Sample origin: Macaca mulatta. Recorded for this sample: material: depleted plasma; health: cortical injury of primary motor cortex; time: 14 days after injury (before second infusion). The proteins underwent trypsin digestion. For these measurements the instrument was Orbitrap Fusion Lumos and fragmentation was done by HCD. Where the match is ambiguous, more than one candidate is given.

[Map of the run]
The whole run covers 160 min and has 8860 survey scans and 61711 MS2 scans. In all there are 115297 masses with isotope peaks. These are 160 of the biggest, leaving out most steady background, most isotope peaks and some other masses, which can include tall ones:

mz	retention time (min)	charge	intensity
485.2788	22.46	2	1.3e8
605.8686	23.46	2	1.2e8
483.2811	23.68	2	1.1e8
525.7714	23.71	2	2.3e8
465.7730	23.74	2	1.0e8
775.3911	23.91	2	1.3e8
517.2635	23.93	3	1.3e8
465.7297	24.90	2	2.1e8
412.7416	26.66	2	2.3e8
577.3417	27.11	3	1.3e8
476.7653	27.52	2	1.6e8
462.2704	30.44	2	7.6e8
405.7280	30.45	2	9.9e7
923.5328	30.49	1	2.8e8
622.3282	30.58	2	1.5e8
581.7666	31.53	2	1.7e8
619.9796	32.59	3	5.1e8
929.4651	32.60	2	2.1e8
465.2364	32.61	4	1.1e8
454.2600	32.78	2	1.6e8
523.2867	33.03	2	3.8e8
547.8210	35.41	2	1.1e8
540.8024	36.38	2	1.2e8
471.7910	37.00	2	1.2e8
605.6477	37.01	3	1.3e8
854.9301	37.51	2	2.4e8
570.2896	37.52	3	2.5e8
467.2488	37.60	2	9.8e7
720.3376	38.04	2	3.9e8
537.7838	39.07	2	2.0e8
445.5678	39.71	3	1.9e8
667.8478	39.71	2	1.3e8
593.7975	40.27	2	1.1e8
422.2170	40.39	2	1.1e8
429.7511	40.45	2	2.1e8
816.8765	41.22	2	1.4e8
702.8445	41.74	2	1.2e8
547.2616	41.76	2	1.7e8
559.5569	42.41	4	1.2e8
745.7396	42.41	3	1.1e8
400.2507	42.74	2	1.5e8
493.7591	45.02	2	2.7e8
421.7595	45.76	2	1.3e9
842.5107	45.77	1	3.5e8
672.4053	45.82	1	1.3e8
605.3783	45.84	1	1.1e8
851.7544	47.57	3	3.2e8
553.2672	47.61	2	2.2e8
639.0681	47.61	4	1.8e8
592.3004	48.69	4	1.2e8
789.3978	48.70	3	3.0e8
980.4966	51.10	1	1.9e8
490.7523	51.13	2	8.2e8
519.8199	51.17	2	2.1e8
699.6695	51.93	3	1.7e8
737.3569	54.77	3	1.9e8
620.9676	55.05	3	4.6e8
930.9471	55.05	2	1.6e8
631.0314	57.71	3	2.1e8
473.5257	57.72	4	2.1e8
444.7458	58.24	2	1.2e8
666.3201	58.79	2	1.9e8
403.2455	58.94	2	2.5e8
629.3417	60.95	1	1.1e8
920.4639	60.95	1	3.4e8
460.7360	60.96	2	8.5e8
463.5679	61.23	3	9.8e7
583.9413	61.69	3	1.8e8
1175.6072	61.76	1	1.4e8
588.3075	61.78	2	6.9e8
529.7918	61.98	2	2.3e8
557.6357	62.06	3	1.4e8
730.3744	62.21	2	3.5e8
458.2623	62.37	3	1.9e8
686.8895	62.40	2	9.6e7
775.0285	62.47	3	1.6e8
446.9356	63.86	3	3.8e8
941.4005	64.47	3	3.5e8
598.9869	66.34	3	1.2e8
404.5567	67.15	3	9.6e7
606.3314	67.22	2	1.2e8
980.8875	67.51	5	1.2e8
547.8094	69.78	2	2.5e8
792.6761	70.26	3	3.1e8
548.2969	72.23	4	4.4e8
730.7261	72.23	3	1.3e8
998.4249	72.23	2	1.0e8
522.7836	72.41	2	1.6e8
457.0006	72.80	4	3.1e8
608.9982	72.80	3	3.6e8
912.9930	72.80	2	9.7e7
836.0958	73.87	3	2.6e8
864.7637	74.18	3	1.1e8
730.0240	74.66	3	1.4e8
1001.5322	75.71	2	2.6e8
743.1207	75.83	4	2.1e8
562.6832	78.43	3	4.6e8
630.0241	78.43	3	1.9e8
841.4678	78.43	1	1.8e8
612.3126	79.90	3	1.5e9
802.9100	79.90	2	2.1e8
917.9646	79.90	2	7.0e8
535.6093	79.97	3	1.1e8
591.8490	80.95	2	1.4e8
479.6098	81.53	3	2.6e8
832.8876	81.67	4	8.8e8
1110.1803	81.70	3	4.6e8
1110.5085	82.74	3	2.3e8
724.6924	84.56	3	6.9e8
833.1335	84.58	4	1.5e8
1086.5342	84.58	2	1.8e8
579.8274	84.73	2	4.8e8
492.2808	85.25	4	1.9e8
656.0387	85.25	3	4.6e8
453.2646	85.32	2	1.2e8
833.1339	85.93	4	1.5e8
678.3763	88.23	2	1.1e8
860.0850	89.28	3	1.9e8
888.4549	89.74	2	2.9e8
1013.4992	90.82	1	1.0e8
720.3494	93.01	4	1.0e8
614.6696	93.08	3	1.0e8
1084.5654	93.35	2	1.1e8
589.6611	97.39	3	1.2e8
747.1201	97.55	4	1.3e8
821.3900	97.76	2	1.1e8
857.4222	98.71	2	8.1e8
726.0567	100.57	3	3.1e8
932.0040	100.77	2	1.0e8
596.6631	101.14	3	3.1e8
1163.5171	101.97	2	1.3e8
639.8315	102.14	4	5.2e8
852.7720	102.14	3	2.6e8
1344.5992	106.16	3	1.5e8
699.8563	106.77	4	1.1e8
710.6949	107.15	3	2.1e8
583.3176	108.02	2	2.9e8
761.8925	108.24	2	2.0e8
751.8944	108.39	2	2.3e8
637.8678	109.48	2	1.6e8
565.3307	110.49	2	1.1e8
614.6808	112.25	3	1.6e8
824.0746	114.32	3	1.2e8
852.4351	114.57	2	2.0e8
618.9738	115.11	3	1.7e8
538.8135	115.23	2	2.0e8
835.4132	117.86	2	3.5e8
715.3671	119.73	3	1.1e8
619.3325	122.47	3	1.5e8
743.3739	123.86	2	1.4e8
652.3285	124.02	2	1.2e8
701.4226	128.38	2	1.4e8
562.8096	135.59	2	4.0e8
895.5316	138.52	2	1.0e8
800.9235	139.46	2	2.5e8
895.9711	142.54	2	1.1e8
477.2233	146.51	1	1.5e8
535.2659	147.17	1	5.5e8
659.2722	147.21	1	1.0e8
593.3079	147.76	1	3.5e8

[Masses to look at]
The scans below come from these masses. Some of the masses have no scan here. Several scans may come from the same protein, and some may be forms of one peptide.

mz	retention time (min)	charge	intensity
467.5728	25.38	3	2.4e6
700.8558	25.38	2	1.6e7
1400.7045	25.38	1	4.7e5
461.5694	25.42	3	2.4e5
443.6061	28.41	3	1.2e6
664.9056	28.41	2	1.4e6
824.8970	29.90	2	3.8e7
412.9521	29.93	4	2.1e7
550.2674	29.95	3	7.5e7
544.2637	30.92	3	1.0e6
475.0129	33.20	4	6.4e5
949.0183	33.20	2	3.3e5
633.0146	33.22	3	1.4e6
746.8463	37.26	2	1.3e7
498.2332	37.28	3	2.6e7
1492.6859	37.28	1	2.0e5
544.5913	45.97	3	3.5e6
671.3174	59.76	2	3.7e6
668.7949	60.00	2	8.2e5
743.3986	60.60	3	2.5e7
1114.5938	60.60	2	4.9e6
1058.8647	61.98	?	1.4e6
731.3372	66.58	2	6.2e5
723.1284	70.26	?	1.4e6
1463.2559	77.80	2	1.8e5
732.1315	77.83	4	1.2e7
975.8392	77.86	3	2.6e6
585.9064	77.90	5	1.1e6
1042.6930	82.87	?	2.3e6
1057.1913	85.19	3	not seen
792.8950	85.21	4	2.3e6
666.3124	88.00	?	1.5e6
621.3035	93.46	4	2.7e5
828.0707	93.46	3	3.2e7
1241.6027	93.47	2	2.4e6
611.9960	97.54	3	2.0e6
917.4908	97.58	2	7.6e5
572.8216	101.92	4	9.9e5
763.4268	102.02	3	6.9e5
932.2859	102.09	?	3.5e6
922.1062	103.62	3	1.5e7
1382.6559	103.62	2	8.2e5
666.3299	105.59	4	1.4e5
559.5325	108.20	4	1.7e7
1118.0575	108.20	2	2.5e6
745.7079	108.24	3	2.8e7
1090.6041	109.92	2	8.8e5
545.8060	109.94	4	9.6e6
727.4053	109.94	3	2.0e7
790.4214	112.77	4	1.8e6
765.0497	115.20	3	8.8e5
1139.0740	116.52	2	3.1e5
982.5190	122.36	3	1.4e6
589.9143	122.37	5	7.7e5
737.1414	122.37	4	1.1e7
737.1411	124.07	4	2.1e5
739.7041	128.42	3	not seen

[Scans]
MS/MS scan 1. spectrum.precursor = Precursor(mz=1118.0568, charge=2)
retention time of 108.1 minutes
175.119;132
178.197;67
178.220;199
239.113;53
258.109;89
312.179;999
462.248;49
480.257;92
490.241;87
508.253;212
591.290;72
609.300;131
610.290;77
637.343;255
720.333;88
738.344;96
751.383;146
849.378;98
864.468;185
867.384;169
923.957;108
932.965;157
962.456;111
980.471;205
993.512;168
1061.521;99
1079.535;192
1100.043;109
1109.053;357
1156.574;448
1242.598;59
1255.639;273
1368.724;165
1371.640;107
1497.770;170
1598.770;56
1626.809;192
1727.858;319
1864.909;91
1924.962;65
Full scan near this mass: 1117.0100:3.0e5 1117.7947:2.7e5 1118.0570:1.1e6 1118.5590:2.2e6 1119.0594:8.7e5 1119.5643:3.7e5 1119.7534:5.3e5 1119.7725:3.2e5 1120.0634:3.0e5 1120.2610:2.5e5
What each peak is: 175.119 y1, 312.179 y2, 637.343 y5, 751.383 y6, 864.468 y7, 993.512 y8, 1156.574 y9, 1255.639 y10, 1368.724 y11, 1497.770 y12, 1626.809 y13, 1727.858 y14, 1864.909 y15, 932.965 y15^2, 258.109 b3, 508.253 b5, 609.300 b6, 738.344 b7, 867.384 b8, 980.471 b9, 1079.535 b10, 1242.598 b11, 1371.640 b12, 1598.770 b14, 923.957 y15-H2O^2, 490.241 b5-H2O, 591.290 b6-H2O, 720.333 b7-H2O, 849.378 b8-H2O, 1061.521 b10-H2O, 480.257 a5, 1109.053 prec-H2O^2, 239.113 int HT
Proposed peptide: EGAIHTEELVYELNPLDHR, firm, 99%
Source protein: Complement C4-B preproprotein (C4B, H9YW54)

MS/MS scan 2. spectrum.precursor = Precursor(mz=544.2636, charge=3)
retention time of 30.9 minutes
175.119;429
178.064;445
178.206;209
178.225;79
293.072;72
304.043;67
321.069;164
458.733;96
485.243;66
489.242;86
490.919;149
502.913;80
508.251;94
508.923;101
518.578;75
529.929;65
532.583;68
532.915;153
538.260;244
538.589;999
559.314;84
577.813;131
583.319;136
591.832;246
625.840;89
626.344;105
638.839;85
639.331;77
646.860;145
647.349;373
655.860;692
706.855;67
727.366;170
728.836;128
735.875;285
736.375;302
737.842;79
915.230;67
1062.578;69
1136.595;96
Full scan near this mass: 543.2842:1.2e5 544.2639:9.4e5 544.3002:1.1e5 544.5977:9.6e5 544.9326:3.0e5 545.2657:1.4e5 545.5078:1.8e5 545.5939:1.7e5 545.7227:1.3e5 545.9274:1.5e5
What each peak is: 175.119 y1, 559.314 y4, 591.832 y10^2, 655.860 y11^2, 735.875 y12^2, 490.919 y12^3, 321.069 b2, 728.836 b12^2, 583.319 y10-NH3^2, 646.860 y11-H2O^2, 647.349 y11-NH3^2, 727.366 y12-NH3^2, 293.072 a2, 538.260 prec-H2O^3, 538.589 prec-NH3^3, 736.375 y12^2+i
Proposed peptide: C(+57.02)C(+57.02)QD(-18.01)GVTRLPMRR, speculative, 25%; or C(+57.02)C(+57.02)QDGVT(-18.01)RLPMRR, speculative, 15%
The doubt is over which residue is modified.
Source protein: Complement C4-B preproprotein (C4B, H9YW54), if the peptide is right

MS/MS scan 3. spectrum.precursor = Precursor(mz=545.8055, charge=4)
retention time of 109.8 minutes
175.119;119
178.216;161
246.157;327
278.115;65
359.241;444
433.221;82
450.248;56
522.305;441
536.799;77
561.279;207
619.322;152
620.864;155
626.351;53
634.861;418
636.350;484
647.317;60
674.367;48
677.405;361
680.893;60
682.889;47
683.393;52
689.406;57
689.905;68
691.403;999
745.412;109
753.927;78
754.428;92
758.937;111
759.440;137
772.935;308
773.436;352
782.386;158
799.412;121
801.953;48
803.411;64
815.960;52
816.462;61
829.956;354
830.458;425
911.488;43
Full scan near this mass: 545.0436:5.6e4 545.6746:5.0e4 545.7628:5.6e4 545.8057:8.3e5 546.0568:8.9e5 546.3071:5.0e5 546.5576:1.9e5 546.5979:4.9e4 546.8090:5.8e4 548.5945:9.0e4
What each peak is: 175.119 y1, 246.157 y2, 359.241 y3, 522.305 y4, 636.350 y5, 799.412 y6, 689.406 y11^2, 753.927 y12^2, 626.351 y15^3, 433.221 b3, 561.279 b4, 674.367 b5, 803.411 b6, 536.799 b8^2, 634.861 b10^2, 691.403 b11^2, 772.935 b12^2, 829.956 b13^2, 911.488 b14^2, 619.322 y5-NH3, 782.386 y6-NH3, 680.893 y11-NH3^2, 745.412 y12-NH3^2, 801.953 y13-NH3^2, 682.889 b11-NH3^2, 278.115 int YN, 683.393 b11-NH3^2+i, 689.905 y11^2+i, 754.428 y12^2+i, 773.436 b12^2+i, 830.458 b13^2+i
Proposed peptide: RFEQLELRPVLYNYLAR, firm, 99%
Source protein: Complement C4-B preproprotein (C4B, H9YW54)

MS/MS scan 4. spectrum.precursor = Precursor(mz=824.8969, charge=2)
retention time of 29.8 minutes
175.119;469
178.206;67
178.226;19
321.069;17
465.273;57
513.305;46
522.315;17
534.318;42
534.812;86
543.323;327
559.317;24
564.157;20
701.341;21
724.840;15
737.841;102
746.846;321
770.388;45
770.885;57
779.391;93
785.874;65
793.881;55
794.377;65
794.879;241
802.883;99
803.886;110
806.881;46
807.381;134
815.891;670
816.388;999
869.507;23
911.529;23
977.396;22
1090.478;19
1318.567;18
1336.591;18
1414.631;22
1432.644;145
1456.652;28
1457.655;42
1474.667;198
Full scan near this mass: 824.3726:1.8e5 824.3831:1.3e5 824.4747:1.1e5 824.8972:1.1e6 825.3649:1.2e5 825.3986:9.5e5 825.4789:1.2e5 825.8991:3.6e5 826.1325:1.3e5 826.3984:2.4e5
What each peak is: 175.119 y1, 559.317 y4, 465.273 y7^2, 543.323 y9^2, 321.069 b2, 564.157 b4, 977.396 b8, 1090.478 b9, 1318.567 b11, 1474.667 b12, 737.841 b12^2, 911.529 y7-H2O, 534.318 y9-H2O^2, 534.812 y9-NH3^2, 1456.652 b12-H2O, 1457.655 b12-NH3, 815.891 prec-H2O^2, 816.388 prec-NH3^2
Proposed peptide: C(+57.02)C(+57.02)QDGVTRLPMRR, firm, 99%
Source protein: Complement C4-B preproprotein (C4B, H9YW54)

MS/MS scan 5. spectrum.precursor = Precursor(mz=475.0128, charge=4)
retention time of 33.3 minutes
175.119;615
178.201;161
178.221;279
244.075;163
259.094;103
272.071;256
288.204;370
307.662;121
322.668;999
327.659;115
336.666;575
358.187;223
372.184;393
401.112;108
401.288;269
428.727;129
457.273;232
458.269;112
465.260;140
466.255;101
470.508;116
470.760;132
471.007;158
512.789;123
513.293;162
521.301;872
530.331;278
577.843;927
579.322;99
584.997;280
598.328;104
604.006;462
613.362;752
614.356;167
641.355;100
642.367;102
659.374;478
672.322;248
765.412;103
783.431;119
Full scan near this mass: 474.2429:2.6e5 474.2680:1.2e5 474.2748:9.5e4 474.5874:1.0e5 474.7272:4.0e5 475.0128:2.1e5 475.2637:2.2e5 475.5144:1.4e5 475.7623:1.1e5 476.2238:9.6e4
What each peak is: 175.119 y1, 288.204 y2, 457.273 y7^2, 521.301 y8^2, 577.843 y9^2, 613.362 y10^2, 584.997 y14^3, 604.006 y15^3, 672.322 b6, 336.666 b6^2, 372.184 b7^2, 428.727 b8^2, 783.431 y6-NH3, 512.789 y8-NH3^2, 327.659 b6-H2O^2, 470.508 prec-H2O^4, 470.760 prec-NH3^4, 471.007 prec-NH3^4+i
Proposed peptide: SGFRSHALQLNNRQIR, firm, 99%
Source protein: Complement C4-B preproprotein (C4B, H9YW54)

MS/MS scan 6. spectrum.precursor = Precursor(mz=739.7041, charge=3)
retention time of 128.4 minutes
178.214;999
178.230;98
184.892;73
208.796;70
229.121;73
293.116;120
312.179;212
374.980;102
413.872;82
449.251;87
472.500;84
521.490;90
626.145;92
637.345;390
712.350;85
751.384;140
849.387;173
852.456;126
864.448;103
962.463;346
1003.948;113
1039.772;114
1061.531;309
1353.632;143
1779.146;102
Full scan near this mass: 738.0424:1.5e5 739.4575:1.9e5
What each peak is: 312.179 y2, 637.345 y5, 751.384 y6, 864.448 y14^2, 849.387 b8, 962.463 b9, 1061.531 b10, 1353.632 b12, 229.121 int LD, 293.116 int YE
Proposed peptide: (-18.01)-EGAIHTEELVYELNPLDHR, speculative, 30%
Source protein: Complement C4-B preproprotein (C4B, H9YW54), if the peptide is right

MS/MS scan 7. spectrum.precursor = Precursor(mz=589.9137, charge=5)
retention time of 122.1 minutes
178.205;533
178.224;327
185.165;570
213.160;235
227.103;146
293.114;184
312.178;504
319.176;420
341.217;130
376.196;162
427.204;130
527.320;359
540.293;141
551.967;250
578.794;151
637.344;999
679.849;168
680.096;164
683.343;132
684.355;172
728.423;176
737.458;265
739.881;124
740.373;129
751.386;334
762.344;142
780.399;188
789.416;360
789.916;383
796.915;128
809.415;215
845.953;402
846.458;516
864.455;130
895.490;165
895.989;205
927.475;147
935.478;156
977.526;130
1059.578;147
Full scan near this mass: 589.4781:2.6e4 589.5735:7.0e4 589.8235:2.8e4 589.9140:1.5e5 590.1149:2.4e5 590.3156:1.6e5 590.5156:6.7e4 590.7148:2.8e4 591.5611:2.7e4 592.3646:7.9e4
Relative to scan 1, the neutral mass is about 710.43 Da heavier. The peaks in common include that scan's y2, y5 and y6.
What each peak is: 312.178 y2, 427.204 y3, 540.293 y4, 637.344 y5, 319.176 y5^2, 751.386 y6, 376.196 y6^2, 578.794 y9^2, 213.160 b2, 341.217 b3, 789.416 b14^2, 845.953 b15^2, 895.490 b16^2, 846.458 y7-H2O, 740.373 y12-H2O^2, 780.399 b14-H2O^2, 185.165 a2, 293.114 int YE, 789.916 b14^2+i, 895.989 b16^2+i
Proposed peptide: VLQIEKEGAIHTEELVYELNPLDHR, good, 90%
Source protein: Complement C4-B preproprotein (C4B, H9YW54)
Probably mixed in: KGEVLPLPEANFPSFPLPHHK, charge 4, m/z 589.32; its peaks: 527.320 b5, 728.423 y6, 737.458 b7, 1059.578 y9

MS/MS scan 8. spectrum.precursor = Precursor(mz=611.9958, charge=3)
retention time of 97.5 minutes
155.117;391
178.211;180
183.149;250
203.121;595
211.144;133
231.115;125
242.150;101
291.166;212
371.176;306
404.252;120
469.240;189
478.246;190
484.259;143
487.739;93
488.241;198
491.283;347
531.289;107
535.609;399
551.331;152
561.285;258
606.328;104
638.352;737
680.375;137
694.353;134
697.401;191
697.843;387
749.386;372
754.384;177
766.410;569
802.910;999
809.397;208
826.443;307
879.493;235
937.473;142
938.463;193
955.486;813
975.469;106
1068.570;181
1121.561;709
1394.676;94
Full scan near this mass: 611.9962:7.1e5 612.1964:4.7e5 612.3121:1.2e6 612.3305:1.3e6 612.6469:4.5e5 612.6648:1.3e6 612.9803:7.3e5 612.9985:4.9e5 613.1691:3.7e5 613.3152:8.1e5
What each peak is: 291.166 y3, 404.252 y4, 491.283 y5, 638.352 y6, 766.410 y7, 879.493 y8, 242.150 b2, 697.401 b6, 826.443 b7, 955.486 b8, 478.246 b8^2, 1068.570 b9, 749.386 y7-NH3, 551.331 b5-NH3, 680.375 b6-NH3, 937.473 b8-H2O, 938.463 b8-NH3, 469.240 b8-H2O^2
Proposed peptide: QIRGLEEELQFSLGSK, firm, 99%
Source protein: Complement C4-B preproprotein (C4B, H9YW54)
Probably mixed in: VMPIC(+57.02)LPSKDYAEVGR, charge 3, m/z 612.31; its peaks: 231.115 b2, 531.289 y5, 694.353 y6, 1121.561 y10, 1394.676 y12

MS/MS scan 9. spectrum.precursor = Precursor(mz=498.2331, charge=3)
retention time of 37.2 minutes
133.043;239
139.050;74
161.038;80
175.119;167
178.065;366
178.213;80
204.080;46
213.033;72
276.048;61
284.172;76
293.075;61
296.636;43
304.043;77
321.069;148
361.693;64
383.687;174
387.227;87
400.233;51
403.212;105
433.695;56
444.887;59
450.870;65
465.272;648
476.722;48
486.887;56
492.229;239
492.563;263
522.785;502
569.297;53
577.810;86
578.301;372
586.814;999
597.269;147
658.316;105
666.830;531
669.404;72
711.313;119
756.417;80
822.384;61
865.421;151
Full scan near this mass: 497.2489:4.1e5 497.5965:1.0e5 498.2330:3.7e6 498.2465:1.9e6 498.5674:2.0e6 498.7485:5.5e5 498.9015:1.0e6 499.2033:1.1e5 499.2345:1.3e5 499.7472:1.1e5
Compared with scan 4, this peptide measures about 156.10 Da lighter. The peaks in common include scan 4's b2 and y1. Shifted by that mass, divided by the ion's charge: scan 4's y4 to 403.212 (y3 here), y7^2 to 387.227 (y6^2 here), y9^2 to 465.272 (y8^2 here).
What each peak is: 175.119 y1, 403.212 y3, 387.227 y6^2, 465.272 y8^2, 522.785 y9^2, 586.814 y10^2, 666.830 y11^2, 444.887 y11^3, 321.069 b2, 756.417 y6-NH3, 577.810 y10-H2O^2, 578.301 y10-NH3^2, 658.316 y11-NH3^2, 133.043 a1, 293.075 a2, 492.229 prec-H2O^3, 492.563 prec-H2O^3+i
Proposed peptide: C(+57.02)C(+57.02)QDGVTRLPMR, firm, 99%
Source protein: Complement C4-B preproprotein (C4B, H9YW54)

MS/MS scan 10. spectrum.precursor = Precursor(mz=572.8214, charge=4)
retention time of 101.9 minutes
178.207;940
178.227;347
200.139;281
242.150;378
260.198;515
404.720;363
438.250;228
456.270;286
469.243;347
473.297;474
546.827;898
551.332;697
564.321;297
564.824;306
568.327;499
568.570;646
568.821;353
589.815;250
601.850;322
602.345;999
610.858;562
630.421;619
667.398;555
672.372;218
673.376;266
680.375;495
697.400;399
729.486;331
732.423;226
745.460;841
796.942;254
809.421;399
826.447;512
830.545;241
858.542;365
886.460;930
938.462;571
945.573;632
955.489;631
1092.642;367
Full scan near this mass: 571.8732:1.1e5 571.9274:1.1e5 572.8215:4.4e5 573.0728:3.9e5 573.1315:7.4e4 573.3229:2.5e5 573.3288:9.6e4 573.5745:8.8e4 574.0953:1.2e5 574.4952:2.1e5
Against scan 8, the neutral mass is about 454.29 Da heavier. The peaks in common include scan 8's b2, b6, b7 and b8. Moved by the same mass: scan 8's y3 to 745.460 (y7 here), y4 to 858.542 (y8 here), y5 to 945.573 (y9 here), y6 to 1092.642 (y10 here).
What each peak is: 745.460 y7, 858.542 y8, 945.573 y9, 473.297 y9^2, 1092.642 y10, 546.827 y10^2, 610.858 y11^2, 667.398 y12^2, 242.150 b2, 697.400 b6, 826.447 b7, 955.489 b8, 601.850 y11-H2O^2, 602.345 y11-NH3^2, 438.250 b4-NH3, 551.332 b5-NH3, 680.375 b6-NH3, 809.421 b7-NH3, 404.720 b7-H2O^2, 938.462 b8-NH3, 469.243 b8-H2O^2, 589.815 b10-H2O^2, 568.327 prec-H2O^4, 568.570 prec-NH3^4, 568.821 prec-NH3^4+i
Proposed peptide: QIRGLEEELQFSLGSKINVK, good, 90%
Source protein: Complement C4-B preproprotein (C4B, H9YW54)

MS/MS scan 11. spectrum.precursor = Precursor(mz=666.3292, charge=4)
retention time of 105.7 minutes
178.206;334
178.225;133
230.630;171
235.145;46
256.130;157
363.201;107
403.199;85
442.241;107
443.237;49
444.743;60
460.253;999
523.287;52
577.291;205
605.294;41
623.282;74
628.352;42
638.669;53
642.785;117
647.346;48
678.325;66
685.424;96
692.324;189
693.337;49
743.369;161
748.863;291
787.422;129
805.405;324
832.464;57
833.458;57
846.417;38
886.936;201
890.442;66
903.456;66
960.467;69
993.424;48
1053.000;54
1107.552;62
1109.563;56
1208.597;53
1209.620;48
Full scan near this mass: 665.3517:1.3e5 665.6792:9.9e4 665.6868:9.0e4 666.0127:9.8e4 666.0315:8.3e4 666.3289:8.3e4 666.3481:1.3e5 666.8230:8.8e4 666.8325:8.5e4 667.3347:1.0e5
What each peak is: 363.201 y3, 460.253 y4, 230.630 y4^2, 743.369 y7, 890.442 y8, 993.424 b8, 642.785 b11^2, 692.324 b12^2, 748.863 b13^2, 805.405 b14^2, 886.936 b15^2, 960.467 b16^2, 442.241 y4-H2O, 235.145 a2
Proposed peptide: YVSHFETEGPHVLLYFDS(-18.01)VPTSR, speculative, 35%; or YVSHFETEGPHVLLYFD(-18.01)SVPTSR, speculative, 5%
The doubt is over which residue is modified.
Source protein: Complement C4-B preproprotein (C4B, H9YW54), if the peptide is right

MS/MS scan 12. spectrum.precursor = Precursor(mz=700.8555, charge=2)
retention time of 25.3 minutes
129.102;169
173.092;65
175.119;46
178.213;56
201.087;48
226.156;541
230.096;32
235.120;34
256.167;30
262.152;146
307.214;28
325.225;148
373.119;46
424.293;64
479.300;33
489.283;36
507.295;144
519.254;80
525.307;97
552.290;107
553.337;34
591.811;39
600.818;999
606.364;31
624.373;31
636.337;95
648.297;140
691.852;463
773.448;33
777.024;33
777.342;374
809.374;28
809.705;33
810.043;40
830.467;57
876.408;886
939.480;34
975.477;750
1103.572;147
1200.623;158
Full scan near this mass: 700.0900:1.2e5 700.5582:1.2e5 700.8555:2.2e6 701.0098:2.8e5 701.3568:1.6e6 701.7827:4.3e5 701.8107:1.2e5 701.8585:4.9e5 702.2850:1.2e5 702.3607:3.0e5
What each peak is: 175.119 y1, 262.152 y2, 519.254 y4, 648.297 y5, 777.342 y6, 876.408 y7, 975.477 y8, 1103.572 y9, 552.290 y9^2, 1200.623 y10, 600.818 y10^2, 636.337 y11^2, 201.087 b2, 525.307 b5, 624.373 b6, 591.811 y10-H2O^2, 507.295 b5-H2O, 606.364 b6-H2O, 173.092 a2, 691.852 prec-H2O^2, 226.156 int PK, 325.225 int PKV, 424.293 int PKVV, 553.337 int PKVVE
Proposed peptide: EAPKVVEEQESR, firm, 99%
Source protein: Complement C4-B preproprotein (C4B, H9YW54)

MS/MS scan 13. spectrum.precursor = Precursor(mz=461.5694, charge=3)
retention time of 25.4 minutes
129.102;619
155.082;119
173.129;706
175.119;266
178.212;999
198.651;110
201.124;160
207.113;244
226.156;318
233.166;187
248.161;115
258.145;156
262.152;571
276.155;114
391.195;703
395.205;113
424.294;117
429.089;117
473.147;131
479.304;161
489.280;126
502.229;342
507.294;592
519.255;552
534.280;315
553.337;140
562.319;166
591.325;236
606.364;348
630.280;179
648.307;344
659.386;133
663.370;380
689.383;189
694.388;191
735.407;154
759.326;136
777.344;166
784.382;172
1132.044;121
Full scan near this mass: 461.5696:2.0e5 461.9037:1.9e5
Compared with scan 12, the neutral mass is about 18.01 Da lighter. Recurring here: that scan's y1, y2, y4, y5 and y6. Shifted by that mass: scan 12's b5 to 507.294, b6 to 606.364.
What each peak is: 175.119 y1, 262.152 y2, 391.195 y3, 519.255 y4, 648.307 y5, 777.344 y6, 507.294 b5, 606.364 b6, 735.407 b7, 502.229 y4-NH3, 630.280 y5-H2O, 759.326 y6-H2O, 489.280 b5-H2O, 155.082 a2, 226.156 int PK, 424.294 int PKVV, 553.337 int PKVVE
Proposed peptide: (-18.01)-EAPKVVEEQESR, fair, 65%
Source protein: Complement C4-B preproprotein (C4B, H9YW54), if the peptide is right

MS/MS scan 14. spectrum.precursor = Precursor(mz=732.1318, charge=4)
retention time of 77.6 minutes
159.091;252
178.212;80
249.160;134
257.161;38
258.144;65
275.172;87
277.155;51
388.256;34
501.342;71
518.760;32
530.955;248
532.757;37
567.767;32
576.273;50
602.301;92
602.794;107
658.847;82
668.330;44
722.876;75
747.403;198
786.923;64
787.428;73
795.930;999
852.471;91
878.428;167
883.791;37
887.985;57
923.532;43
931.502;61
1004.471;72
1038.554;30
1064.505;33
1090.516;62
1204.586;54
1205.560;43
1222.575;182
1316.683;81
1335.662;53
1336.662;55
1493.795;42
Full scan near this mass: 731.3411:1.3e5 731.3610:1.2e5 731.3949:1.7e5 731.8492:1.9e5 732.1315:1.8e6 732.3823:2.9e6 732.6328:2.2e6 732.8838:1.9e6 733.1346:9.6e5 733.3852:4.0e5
What each peak is: 275.172 y2, 388.256 y3, 501.342 y4, 923.532 y8, 1038.554 y9, 1493.795 y13, 747.403 y13^2, 795.930 y14^2, 530.955 y14^3, 852.471 y15^2, 887.985 y16^2, 931.502 y17^2, 883.791 y23^3, 277.155 b2, 878.428 b7, 1064.505 b8, 532.757 b8^2, 576.273 b9^2, 1222.575 b10, 1335.662 b11, 668.330 b11^2, 257.161 y2-H2O, 258.144 y2-NH3, 786.923 y14-H2O^2, 1205.560 b10-NH3, 249.160 a2, 159.091 imm. W, 787.428 y14-H2O^2+i, 1336.662 b11+i
Proposed peptide: YLDKTEQWSALPPETKDHAVDLIQK, firm, 99%
Source protein: Complement C4-B preproprotein (C4B, H9YW54)

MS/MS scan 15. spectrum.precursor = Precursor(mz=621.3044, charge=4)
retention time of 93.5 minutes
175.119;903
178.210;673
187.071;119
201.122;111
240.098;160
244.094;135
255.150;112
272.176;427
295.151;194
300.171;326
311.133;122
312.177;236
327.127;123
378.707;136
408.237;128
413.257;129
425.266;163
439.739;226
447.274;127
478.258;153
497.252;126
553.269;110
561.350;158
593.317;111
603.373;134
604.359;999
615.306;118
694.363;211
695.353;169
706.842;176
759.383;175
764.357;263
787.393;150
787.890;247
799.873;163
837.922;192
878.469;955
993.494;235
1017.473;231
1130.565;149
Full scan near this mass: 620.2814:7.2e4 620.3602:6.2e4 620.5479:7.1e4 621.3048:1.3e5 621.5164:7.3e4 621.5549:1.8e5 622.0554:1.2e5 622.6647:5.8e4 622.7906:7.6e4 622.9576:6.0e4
What each peak is: 175.119 y1, 312.177 y2, 425.266 y3, 878.469 y7, 439.739 y7^2, 993.494 y8, 497.252 y8^2, 706.842 y12^2, 764.357 y13^2, 799.873 y14^2, 300.171 b2, 413.257 b3, 295.151 y2-NH3, 408.237 y3-NH3, 604.359 y5-NH3, 272.176 a2, 187.071 int AD, 201.122 int LS, 244.094 int QD, 447.274 int PVIH
Proposed peptide: WLLSQQQADGSFQDPC(+57.02)PVIHR, firm, 99%
Source protein: Complement C4-B preproprotein (C4B, H9YW54)

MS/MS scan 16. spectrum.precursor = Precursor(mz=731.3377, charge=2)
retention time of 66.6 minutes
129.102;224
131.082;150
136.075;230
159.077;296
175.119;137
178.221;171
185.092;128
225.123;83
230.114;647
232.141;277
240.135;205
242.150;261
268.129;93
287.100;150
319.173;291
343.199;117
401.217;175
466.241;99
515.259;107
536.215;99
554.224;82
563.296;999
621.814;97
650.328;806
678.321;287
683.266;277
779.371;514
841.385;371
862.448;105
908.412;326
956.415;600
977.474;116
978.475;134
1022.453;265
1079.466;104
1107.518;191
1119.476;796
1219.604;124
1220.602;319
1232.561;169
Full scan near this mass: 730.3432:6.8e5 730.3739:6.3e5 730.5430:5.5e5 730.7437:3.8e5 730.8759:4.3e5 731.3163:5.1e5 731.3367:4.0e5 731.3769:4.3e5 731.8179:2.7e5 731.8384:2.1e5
What each peak is: 175.119 y1, 401.217 y3, 515.259 y4, 678.321 y5, 841.385 y6, 956.415 y7, 1119.476 y8, 1232.561 y9, 159.077 b2, 230.114 b3, 343.199 b4, 131.082 a2, 136.075 imm. Y
Proposed peptide: SAALYDYYNPER, firm, 99%
Source protein: Complement C4-B preproprotein (C4B, H9YW54)

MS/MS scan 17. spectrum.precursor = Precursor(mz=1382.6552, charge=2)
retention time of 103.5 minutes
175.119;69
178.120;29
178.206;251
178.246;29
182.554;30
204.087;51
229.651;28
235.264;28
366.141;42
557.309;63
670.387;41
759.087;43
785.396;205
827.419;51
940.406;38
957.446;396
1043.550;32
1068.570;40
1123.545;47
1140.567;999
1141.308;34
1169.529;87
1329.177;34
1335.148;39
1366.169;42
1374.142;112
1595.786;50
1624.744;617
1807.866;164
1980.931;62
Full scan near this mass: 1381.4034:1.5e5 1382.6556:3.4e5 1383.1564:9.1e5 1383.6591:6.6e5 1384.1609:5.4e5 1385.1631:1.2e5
What each peak is: 175.119 y1, 785.396 y6, 957.446 y8, 1169.529 y10, 1624.744 y14, 557.309 b5, 670.387 b6, 1140.567 b11, 1595.786 b15, 1807.866 b17, 1123.545 b11-NH3, 1374.142 prec-NH3^2
Proposed peptide: GRTLEIPGNSDPNMIPDGDFNSYVR, good, 90%
Source protein: Complement C4-B preproprotein (C4B, H9YW54)

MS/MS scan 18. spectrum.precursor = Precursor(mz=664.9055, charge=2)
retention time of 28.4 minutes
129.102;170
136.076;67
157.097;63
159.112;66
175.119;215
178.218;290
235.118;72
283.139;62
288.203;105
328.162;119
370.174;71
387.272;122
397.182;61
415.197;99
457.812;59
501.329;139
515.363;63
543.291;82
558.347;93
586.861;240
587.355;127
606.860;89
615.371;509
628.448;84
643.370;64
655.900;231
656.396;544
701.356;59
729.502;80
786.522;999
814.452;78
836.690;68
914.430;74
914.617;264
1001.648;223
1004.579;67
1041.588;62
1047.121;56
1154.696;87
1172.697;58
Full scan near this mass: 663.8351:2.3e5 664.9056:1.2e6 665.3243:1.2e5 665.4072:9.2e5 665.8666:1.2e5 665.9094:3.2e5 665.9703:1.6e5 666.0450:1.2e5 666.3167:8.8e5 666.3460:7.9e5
What each peak is: 175.119 y1, 288.203 y2, 387.272 y3, 515.363 y4, 628.448 y5, 729.502 y6, 786.522 y7, 914.617 y8, 457.812 y8^2, 1001.648 y9, 501.329 y9^2, 558.347 y10^2, 1172.697 y11, 586.861 y11^2, 615.371 y12^2, 157.097 b2, 328.162 b4, 415.197 b5, 543.291 b6, 701.356 b8, 814.452 b9, 1154.696 b12, 606.860 y12-NH3^2, 397.182 b5-H2O, 129.102 a2, 655.900 prec-H2O^2, 656.396 prec-NH3^2
Proposed peptide: VGGNSKGTLKVLR, firm, 99%
Source protein: Complement C4-B preproprotein (C4B, H9YW54)

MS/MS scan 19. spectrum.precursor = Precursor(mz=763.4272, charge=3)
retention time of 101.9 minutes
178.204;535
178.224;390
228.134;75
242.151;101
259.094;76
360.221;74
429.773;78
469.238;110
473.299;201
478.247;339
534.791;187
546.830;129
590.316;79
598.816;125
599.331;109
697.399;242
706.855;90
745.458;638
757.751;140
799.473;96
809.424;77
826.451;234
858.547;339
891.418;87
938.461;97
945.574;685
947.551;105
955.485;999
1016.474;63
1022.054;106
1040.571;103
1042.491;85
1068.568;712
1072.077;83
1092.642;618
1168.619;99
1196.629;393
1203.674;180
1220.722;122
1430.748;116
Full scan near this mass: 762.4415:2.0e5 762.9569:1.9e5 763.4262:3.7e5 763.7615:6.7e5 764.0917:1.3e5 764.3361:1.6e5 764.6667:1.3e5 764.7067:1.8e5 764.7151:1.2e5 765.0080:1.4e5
Same neutral mass as scan 10, at another charge and at about the same time. Shared peaks include scan 10's b6, b7, b8, y7, y8, y9, y10 and y10^2.
What each peak is: 360.221 y3, 473.299 y4, 745.458 y7, 858.547 y8, 429.773 y8^2, 945.574 y9, 1092.642 y10, 546.830 y10^2, 1220.722 y11, 242.151 b2, 697.399 b6, 826.451 b7, 955.485 b8, 478.247 b8^2, 1068.568 b9, 534.791 b9^2, 1196.629 b10, 598.816 b10^2, 1430.748 b12, 1022.054 b18^2, 1203.674 y11-NH3, 1072.077 y19-NH3^2, 809.424 b7-NH3, 938.461 b8-NH3, 469.238 b8-H2O^2, 706.855 b12-H2O^2, 1040.571 a9, 757.751 prec-NH3^3, 228.134 int IN, 259.094 int EE
Proposed peptide: QIRGLEEELQFSLGSKINVK, firm, 99%
Source protein: Complement C4-B preproprotein (C4B, H9YW54)

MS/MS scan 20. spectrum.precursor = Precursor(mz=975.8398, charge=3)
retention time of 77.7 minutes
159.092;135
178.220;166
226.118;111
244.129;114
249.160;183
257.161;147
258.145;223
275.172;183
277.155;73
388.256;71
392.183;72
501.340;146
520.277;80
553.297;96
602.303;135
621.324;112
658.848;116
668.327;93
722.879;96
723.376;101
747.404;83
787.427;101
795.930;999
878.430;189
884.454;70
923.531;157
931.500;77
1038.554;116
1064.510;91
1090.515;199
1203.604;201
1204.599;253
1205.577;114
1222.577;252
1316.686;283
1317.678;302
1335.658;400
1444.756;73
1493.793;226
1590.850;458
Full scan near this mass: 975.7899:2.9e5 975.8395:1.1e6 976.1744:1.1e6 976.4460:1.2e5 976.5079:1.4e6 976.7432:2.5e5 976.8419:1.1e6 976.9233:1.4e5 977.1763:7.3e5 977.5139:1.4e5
Same neutral mass as scan 14, in a different charge state and at about the same time. Shared peaks include that scan's y3, y4, y8, y9, y13, y13^2, y14^2 and y17^2.
What each peak is: 275.172 y2, 388.256 y3, 501.340 y4, 923.531 y8, 1038.554 y9, 1493.793 y13, 747.404 y13^2, 1590.850 y14, 795.930 y14^2, 931.500 y17^2, 277.155 b2, 392.183 b3, 520.277 b4, 621.324 b5, 878.430 b7, 1064.510 b8, 1222.577 b10, 1335.658 b11, 668.327 b11^2, 257.161 y2-H2O, 258.145 y2-NH3, 249.160 a2, 244.129 int DK, 553.297 int PPETK, 159.092 imm. W
Proposed peptide: YLDKTEQWSALPPETKDHAVDLIQK, firm, 99%
Source protein: Complement C4-B preproprotein (C4B, H9YW54)

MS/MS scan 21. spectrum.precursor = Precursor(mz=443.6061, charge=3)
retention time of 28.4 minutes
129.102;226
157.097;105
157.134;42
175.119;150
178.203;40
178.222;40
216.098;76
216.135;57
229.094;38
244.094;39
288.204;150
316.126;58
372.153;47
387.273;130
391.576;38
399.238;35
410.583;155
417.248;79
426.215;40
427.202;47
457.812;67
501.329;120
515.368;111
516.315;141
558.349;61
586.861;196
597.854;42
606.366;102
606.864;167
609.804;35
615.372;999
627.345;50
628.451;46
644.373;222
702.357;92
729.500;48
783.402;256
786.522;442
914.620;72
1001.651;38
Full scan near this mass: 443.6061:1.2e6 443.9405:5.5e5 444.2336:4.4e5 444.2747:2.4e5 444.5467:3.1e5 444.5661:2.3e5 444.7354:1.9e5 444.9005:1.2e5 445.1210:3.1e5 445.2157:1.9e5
The same neutral mass as scan 18, in a different charge state and at about the same time. The peaks in common include that scan's y7, y8, y8^2, y9, y9^2, y10^2, y11^2 and y12^2.
What each peak is: 175.119 y1, 288.204 y2, 387.273 y3, 515.368 y4, 628.451 y5, 729.500 y6, 786.522 y7, 914.620 y8, 457.812 y8^2, 1001.651 y9, 501.329 y9^2, 558.349 y10^2, 586.861 y11^2, 391.576 y11^3, 615.372 y12^2, 410.583 y12^3, 157.097 b2, 606.366 y12-H2O^2, 606.864 y12-NH3^2, 129.102 a2, 216.135 int SK, 229.094 int GGN, 316.126 int GGNS
Proposed peptide: VGGNSKGTLKVLR, firm, 99%
Source protein: Complement C4-B preproprotein (C4B, H9YW54)

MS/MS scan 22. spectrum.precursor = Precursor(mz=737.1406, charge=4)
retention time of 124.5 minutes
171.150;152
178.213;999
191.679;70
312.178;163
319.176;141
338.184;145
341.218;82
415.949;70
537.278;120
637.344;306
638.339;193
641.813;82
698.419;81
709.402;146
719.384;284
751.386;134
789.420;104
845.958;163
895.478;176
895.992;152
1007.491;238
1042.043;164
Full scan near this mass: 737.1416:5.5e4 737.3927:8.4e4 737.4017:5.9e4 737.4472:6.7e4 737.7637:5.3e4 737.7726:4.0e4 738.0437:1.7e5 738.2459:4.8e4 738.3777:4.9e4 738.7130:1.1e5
Same neutral mass as scan 7, at another charge, but 2 min later. Recurring here: scan 7's b3, b14^2, b15^2, y2, y5, y5^2 and y6.
What each peak is: 312.178 y2, 637.344 y5, 319.176 y5^2, 751.386 y6, 341.218 b3, 789.420 b14^2, 845.958 b15^2
Proposed peptide: VLQIEKEGAIHTEELVYELNPLDHR, good, 90%
Source protein: Complement C4-B preproprotein (C4B, H9YW54)

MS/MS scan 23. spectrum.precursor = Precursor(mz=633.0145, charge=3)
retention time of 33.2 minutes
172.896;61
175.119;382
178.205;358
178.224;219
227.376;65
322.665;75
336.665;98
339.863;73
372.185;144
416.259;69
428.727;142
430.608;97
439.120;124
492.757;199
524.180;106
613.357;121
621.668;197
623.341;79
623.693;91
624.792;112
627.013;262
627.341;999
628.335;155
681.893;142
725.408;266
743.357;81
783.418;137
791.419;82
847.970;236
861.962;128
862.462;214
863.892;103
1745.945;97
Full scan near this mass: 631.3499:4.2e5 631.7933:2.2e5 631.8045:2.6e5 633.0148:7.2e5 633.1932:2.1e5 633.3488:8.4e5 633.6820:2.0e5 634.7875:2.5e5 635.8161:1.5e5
The same neutral mass as scan 5, at another charge and at about the same time. Shared peaks include that scan's b6^2, b7^2, b8^2, y1 and y10^2.
What each peak is: 175.119 y1, 416.259 y3, 613.357 y10^2, 681.893 y11^2, 725.408 y12^2, 336.665 b6^2, 743.357 b7, 372.185 b7^2, 428.727 b8^2, 492.757 b9^2, 861.962 b15^2, 783.418 y6-NH3, 627.013 prec-H2O^3, 627.341 prec-NH3^3, 862.462 b15^2+i
Proposed peptide: SGFRSHALQLNNRQIR, firm, 99%
Source protein: Complement C4-B preproprotein (C4B, H9YW54)

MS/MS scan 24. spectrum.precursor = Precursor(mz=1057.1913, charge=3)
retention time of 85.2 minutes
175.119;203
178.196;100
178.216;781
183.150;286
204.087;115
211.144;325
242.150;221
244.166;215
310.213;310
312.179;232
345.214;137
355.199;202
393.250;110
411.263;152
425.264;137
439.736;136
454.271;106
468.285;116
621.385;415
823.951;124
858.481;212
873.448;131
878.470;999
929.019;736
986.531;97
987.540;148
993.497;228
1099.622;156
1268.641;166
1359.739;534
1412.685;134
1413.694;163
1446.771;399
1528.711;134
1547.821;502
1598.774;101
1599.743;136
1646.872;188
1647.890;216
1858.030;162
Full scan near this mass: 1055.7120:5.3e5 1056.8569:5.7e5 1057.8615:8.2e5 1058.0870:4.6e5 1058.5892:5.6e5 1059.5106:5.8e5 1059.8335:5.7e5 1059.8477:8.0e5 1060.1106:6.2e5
What each peak is: 175.119 y1, 312.179 y2, 425.264 y3, 621.385 y5, 878.470 y7, 439.736 y7^2, 993.497 y8, 1268.641 y10, 1412.685 y12, 242.150 b2, 873.448 b7, 986.531 b8, 1099.622 b9, 310.213 int PVI, 987.540 b8+i, 1413.694 y12+i
Proposed peptide: LQETSKWLLSQQQADGSFQDPC(+57.02)PVIHR selected as M+1, good, 90%
Source protein: Complement C4-B preproprotein (C4B, H9YW54)

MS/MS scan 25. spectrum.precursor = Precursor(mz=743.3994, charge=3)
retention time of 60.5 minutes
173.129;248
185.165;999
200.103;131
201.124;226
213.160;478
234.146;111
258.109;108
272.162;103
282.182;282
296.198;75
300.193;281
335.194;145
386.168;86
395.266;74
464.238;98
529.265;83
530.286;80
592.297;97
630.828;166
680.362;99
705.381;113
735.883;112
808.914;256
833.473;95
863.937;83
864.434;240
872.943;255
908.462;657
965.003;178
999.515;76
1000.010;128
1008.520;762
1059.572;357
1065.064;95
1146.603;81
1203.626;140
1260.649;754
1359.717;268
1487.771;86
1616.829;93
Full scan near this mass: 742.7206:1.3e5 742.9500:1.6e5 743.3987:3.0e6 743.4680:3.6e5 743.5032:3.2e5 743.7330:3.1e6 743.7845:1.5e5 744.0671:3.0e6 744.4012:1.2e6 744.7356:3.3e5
What each peak is: 234.146 y2, 335.194 y3, 464.238 y4, 592.297 y5, 705.381 y6, 833.473 y7, 1059.572 y9, 530.286 y9^2, 1146.603 y10, 1203.626 y11, 1260.649 y12, 630.828 y12^2, 1359.717 y13, 680.362 y13^2, 1487.771 y14, 1616.829 y15, 808.914 y15^2, 872.943 y16^2, 908.462 y17^2, 965.003 y18^2, 1008.520 y19^2, 1065.064 y20^2, 213.160 b2, 300.193 b3, 735.883 y14-NH3^2, 863.937 y16-H2O^2, 864.434 y16-NH3^2, 999.515 y19-H2O^2, 1000.010 y19-NH3^2, 282.182 b3-H2O, 395.266 b4-H2O, 185.165 a2, 173.129 int LS-CO, 200.103 int AQ, 201.124 int LS, 258.109 int QE, 272.162 int SLA, 386.168 int QEQ
Proposed peptide: VLSLAQEQVGGSPEKLQETSK, firm, 99%
Source protein: Complement C4-B preproprotein (C4B, H9YW54)

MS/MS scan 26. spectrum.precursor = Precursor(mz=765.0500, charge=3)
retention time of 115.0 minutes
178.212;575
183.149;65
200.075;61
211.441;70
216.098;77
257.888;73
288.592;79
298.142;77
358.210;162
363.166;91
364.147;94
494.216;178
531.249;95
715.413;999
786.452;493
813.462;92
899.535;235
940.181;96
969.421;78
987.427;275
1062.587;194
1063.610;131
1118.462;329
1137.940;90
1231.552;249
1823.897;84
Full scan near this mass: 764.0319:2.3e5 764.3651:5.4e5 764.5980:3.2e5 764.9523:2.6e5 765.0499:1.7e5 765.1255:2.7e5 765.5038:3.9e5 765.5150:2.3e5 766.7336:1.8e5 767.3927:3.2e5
What each peak is: 715.413 y7, 358.210 y7^2, 786.452 y8, 899.535 y9, 1062.587 y10, 1118.462 b10, 1231.552 b11, 183.149 a2
Proposed peptide: LPQGC(+57.02)GEQTM(+15.99)IYLAPTLAASR, fair, 80%; or LP(+15.99)QGC(+57.02)GEQTMIYLAPTLAASR, speculative, 10%
The doubt is over which residue is modified.
Source protein: Complement C4-B preproprotein (C4B, H9YW54)

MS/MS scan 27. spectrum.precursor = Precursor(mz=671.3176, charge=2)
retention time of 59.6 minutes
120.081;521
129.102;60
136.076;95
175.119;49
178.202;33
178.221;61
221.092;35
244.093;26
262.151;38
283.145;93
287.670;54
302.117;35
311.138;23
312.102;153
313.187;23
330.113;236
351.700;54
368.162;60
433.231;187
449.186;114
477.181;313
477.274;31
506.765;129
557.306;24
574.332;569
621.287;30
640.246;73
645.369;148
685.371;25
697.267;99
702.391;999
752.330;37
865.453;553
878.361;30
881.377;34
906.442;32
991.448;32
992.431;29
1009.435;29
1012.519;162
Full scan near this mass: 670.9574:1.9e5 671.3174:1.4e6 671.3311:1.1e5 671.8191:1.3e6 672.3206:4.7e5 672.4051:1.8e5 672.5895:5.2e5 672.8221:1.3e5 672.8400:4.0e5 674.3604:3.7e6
What each peak is: 175.119 y1, 262.151 y2, 477.274 y4, 574.332 y5, 645.369 y6, 702.391 y7, 351.700 y7^2, 865.453 y8, 433.231 y8^2, 1012.519 y9, 506.765 y9^2, 330.113 b3, 477.181 b4, 640.246 b5, 697.267 b6, 557.306 y5-NH3, 312.102 b3-H2O, 302.117 a3, 449.186 a4, 221.092 int YG, 283.145 int FY-CO, 311.138 int FY, 313.187 int PSK, 368.162 int FYG, 120.081 imm. F, 136.076 imm. Y
Proposed peptide: C(+39.99)SVFYGAPSKSR, fair, 70%
Source protein: Complement C4-B preproprotein (C4B, H9YW54), if the peptide is right

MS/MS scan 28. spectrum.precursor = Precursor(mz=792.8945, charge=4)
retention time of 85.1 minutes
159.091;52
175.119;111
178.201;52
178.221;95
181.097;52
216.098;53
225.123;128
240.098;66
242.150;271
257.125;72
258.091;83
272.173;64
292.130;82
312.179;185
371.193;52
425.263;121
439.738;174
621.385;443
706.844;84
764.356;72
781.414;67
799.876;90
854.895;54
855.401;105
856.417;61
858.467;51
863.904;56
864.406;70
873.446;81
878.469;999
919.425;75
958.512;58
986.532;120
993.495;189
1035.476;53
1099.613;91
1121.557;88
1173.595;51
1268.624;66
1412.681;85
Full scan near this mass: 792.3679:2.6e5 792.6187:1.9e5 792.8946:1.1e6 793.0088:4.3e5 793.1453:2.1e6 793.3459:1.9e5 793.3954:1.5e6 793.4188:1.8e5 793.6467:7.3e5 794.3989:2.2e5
Against scan 15, this peptide measures about 686.36 Da heavier. Shared peaks include that scan's y2, y3, y7, y7^2, y8, y12^2, y13^2 and y14^2. Shifted by that mass: scan 15's b2 to 986.532 (b8 here), b3 to 1099.613 (b9 here).
What each peak is: 175.119 y1, 312.179 y2, 425.263 y3, 621.385 y5, 781.414 y6, 878.469 y7, 439.738 y7^2, 993.495 y8, 1121.557 y9, 1268.624 y10, 1412.681 y12, 706.844 y12^2, 764.356 y13^2, 799.876 y14^2, 863.904 y15^2, 1035.476 y18^2, 242.150 b2, 371.193 b3, 873.446 b7, 986.532 b8, 1099.613 b9, 854.895 y15-H2O^2, 919.425 y16-NH3^2, 225.123 b2-NH3, 856.417 b7-NH3, 216.098 int SQ, 257.125 int QQ, 258.091 int PC(+57.02), 292.130 int GSF, 159.091 imm. W, 855.401 y15-H2O^2+i, 864.406 y15^2+i
Proposed peptide: LQETSKWLLSQQQADGSFQDPC(+57.02)PVIHR, firm, 99%
Source protein: Complement C4-B preproprotein (C4B, H9YW54)

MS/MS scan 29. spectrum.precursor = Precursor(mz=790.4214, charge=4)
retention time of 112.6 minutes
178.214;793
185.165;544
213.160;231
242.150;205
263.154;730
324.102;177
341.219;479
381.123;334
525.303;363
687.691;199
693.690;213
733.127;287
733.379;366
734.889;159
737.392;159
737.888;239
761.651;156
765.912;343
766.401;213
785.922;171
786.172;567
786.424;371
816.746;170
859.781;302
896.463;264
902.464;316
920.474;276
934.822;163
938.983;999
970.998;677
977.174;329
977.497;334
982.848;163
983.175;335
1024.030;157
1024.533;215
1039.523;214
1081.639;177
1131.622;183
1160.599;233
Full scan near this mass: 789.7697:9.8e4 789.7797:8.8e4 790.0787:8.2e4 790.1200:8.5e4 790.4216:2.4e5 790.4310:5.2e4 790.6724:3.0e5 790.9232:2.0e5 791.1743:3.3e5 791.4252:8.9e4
Relative to scan 7, this peptide measures about 213.12 Da heavier. The peaks in common include that scan's b2 and b3. Shifted by that mass: scan 7's y2 to 525.303 (y4 here).
What each peak is: 525.303 y4, 263.154 y4^2, 734.889 y12^2, 920.474 y15^2, 970.998 y16^2, 1039.523 y17^2, 816.746 y21^3, 902.464 y23^3, 982.848 y25^3, 213.160 b2, 341.219 b3, 1081.639 b10, 185.165 a2, 785.922 prec-H2O^4, 786.172 prec-NH3^4, 242.150 int LQ, 786.424 prec-NH3^4+i, 983.175 y25^3+i
Proposed peptide: VLQIEKEGAIHTEELVYELNPLDHRGR, good, 90%
Source protein: Complement C4-B preproprotein (C4B, H9YW54)

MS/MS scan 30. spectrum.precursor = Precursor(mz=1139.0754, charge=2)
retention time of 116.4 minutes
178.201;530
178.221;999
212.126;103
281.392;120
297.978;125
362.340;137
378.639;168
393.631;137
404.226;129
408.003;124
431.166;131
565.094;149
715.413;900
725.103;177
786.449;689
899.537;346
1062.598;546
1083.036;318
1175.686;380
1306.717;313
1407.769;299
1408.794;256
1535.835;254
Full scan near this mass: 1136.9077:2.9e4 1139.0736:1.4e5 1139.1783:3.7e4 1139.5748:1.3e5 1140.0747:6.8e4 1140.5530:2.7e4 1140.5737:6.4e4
What each peak is: 404.226 y4, 715.413 y7, 786.449 y8, 899.537 y9, 1062.598 y10, 1175.686 y11, 1306.717 y12, 1407.769 y13, 1535.835 y14
Proposed peptide: LPQGC(+57.02)GEQTMIYLAPTLAASR, good, 90%
Source protein: Complement C4-B preproprotein (C4B, H9YW54)

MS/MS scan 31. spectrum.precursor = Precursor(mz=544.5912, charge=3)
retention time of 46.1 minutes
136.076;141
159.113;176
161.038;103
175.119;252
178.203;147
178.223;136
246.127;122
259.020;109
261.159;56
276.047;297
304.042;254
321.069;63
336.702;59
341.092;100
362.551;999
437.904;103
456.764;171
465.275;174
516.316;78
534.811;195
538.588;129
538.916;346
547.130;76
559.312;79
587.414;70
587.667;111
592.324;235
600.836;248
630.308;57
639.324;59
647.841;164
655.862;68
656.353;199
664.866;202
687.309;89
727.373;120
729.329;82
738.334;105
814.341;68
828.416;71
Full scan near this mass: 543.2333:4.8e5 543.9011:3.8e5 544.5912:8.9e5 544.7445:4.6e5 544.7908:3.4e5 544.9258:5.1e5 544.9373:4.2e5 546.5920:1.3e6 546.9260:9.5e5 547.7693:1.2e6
What each peak is: 175.119 y1, 559.312 y4, 336.702 y5^2, 465.275 y7^2, 600.836 y10^2, 656.353 y11^2, 437.904 y11^3, 321.069 b2, 547.130 b4, 729.329 b12^2, 456.764 y7-NH3^2, 534.811 y9-NH3^2, 592.324 y10-NH3^2, 647.841 y11-NH3^2, 727.373 y12-H2O^2, 538.588 prec-H2O^3, 538.916 prec-NH3^3
Proposed peptide: C(+57.02)C(+57.02)Q(-17.03)DGVTRLPMRR, speculative, 30%
Source protein: Complement C4-B preproprotein (C4B, H9YW54), if the peptide is right

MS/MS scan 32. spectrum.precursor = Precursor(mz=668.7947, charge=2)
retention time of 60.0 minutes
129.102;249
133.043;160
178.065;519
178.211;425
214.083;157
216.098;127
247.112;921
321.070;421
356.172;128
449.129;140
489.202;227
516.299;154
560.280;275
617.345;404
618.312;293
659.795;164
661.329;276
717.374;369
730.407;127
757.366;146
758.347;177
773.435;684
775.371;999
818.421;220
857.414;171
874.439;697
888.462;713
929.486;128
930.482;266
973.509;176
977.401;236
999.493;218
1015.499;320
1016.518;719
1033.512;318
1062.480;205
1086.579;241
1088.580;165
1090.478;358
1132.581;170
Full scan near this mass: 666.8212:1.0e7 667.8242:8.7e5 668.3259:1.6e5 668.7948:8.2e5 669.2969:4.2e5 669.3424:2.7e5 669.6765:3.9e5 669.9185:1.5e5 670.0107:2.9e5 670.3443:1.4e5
Relative to scan 4, this peptide measures about 312.20 Da lighter. Recurring here: that scan's b2, b8 and b9. Shifted by that mass: that scan's y4 to 247.112 (y2 here).
What each peak is: 247.112 y2, 516.299 y4, 617.345 y5, 773.435 y7, 888.462 y8, 1016.518 y9, 321.070 b2, 449.129 b3, 977.401 b8, 489.202 b8^2, 1090.478 b9, 999.493 y9-NH3, 133.043 a1, 1062.480 a9, 659.795 prec-H2O^2
Proposed peptide: C(+57.02)C(+57.02)QDGVTRLPM, firm, 99%
Source protein: Complement C4-B preproprotein (C4B, H9YW54)

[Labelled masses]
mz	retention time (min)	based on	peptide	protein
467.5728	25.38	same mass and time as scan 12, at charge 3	EAPKVVEEQESR	C4B
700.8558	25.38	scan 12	EAPKVVEEQESR	C4B
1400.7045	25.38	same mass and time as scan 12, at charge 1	EAPKVVEEQESR	C4B
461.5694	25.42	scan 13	(-18.01)-EAPKVVEEQESR (uncertain)	C4B, if the peptide is right
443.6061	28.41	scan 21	VGGNSKGTLKVLR	C4B
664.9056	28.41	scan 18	VGGNSKGTLKVLR	C4B
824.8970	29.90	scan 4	C(+57.02)C(+57.02)QDGVTRLPMRR	C4B
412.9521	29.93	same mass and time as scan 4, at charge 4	C(+57.02)C(+57.02)QDGVTRLPMRR	C4B
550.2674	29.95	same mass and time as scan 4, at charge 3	C(+57.02)C(+57.02)QDGVTRLPMRR	C4B
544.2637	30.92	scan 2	C(+57.02)C(+57.02)QD(-18.01)GVTRLPMRR (only a guess)	C4B, if the peptide is right
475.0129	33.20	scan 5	SGFRSHALQLNNRQIR	C4B
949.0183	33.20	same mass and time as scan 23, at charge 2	SGFRSHALQLNNRQIR	C4B
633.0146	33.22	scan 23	SGFRSHALQLNNRQIR	C4B
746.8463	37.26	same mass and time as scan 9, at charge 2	C(+57.02)C(+57.02)QDGVTRLPMR	C4B
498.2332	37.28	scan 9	C(+57.02)C(+57.02)QDGVTRLPMR	C4B
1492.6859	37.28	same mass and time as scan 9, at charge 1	C(+57.02)C(+57.02)QDGVTRLPMR	C4B
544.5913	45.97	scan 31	C(+57.02)C(+57.02)Q(-17.03)DGVTRLPMRR (only a guess)	C4B, if the peptide is right
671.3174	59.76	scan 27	C(+39.99)SVFYGAPSKSR (uncertain)	C4B, if the peptide is right
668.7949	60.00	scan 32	C(+57.02)C(+57.02)QDGVTRLPM	C4B
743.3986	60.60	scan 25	VLSLAQEQVGGSPEKLQETSK	C4B
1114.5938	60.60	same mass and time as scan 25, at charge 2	VLSLAQEQVGGSPEKLQETSK	C4B
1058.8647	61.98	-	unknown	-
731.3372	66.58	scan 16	SAALYDYYNPER	C4B
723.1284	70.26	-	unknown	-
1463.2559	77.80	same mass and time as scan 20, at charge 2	YLDKTEQWSALPPETKDHAVDLIQK	C4B
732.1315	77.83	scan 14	YLDKTEQWSALPPETKDHAVDLIQK	C4B
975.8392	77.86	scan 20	YLDKTEQWSALPPETKDHAVDLIQK	C4B
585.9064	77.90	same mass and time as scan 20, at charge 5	YLDKTEQWSALPPETKDHAVDLIQK	C4B
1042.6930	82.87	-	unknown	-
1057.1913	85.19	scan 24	LQETSKWLLSQQQADGSFQDPC(+57.02)PVIHR selected as M+1	C4B
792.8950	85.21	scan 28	LQETSKWLLSQQQADGSFQDPC(+57.02)PVIHR	C4B
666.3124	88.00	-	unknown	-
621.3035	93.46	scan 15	WLLSQQQADGSFQDPC(+57.02)PVIHR	C4B
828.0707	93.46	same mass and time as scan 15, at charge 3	WLLSQQQADGSFQDPC(+57.02)PVIHR	C4B
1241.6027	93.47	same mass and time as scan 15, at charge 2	WLLSQQQADGSFQDPC(+57.02)PVIHR	C4B
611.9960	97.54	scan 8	QIRGLEEELQFSLGSK	C4B
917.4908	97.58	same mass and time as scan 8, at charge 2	QIRGLEEELQFSLGSK	C4B
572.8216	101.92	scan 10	QIRGLEEELQFSLGSKINVK	C4B
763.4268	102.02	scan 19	QIRGLEEELQFSLGSKINVK	C4B
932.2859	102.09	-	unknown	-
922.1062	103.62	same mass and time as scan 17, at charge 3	GRTLEIPGNSDPNMIPDGDFNSYVR	C4B
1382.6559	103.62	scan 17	GRTLEIPGNSDPNMIPDGDFNSYVR	C4B
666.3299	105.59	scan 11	YVSHFETEGPHVLLYFDS(-18.01)VPTSR (only a guess)	C4B, if the peptide is right
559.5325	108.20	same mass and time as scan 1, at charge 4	EGAIHTEELVYELNPLDHR	C4B
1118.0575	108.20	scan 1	EGAIHTEELVYELNPLDHR	C4B
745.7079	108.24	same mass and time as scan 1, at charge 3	EGAIHTEELVYELNPLDHR	C4B
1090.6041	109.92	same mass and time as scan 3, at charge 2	RFEQLELRPVLYNYLAR	C4B
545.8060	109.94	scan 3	RFEQLELRPVLYNYLAR	C4B
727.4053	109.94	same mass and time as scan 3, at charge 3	RFEQLELRPVLYNYLAR	C4B
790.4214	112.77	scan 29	VLQIEKEGAIHTEELVYELNPLDHRGR	C4B
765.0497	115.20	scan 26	LPQGC(+57.02)GEQTM(+15.99)IYLAPTLAASR (site uncertain)	C4B
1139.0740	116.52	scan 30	LPQGC(+57.02)GEQTMIYLAPTLAASR	C4B
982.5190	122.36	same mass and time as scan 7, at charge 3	VLQIEKEGAIHTEELVYELNPLDHR	C4B
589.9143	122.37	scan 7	VLQIEKEGAIHTEELVYELNPLDHR	C4B
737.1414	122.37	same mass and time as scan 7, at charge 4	VLQIEKEGAIHTEELVYELNPLDHR	C4B
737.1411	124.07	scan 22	VLQIEKEGAIHTEELVYELNPLDHR	C4B
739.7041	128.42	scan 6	(-18.01)-EGAIHTEELVYELNPLDHR (only a guess)	C4B, if the peptide is right

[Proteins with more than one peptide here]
- Scans 1, 3, 4, 5, 7, 8, 9, 10, 12, 14, 15, 16, 17, 18, 19, 20, 21, 22, 23, 24, 25, 26, 28, 29, 30 and 32: 19 peptides of Complement C4-B preproprotein (C4B, H9YW54). These scans cover residues 702-714, 845-861, 930-979, 1006-1051, 1085-1126, 1337-1382, 1454-1465 and 1553-1564 of its 1744 residues. Scans 2, 6, 11, 13, 27 and 31 may belong here too.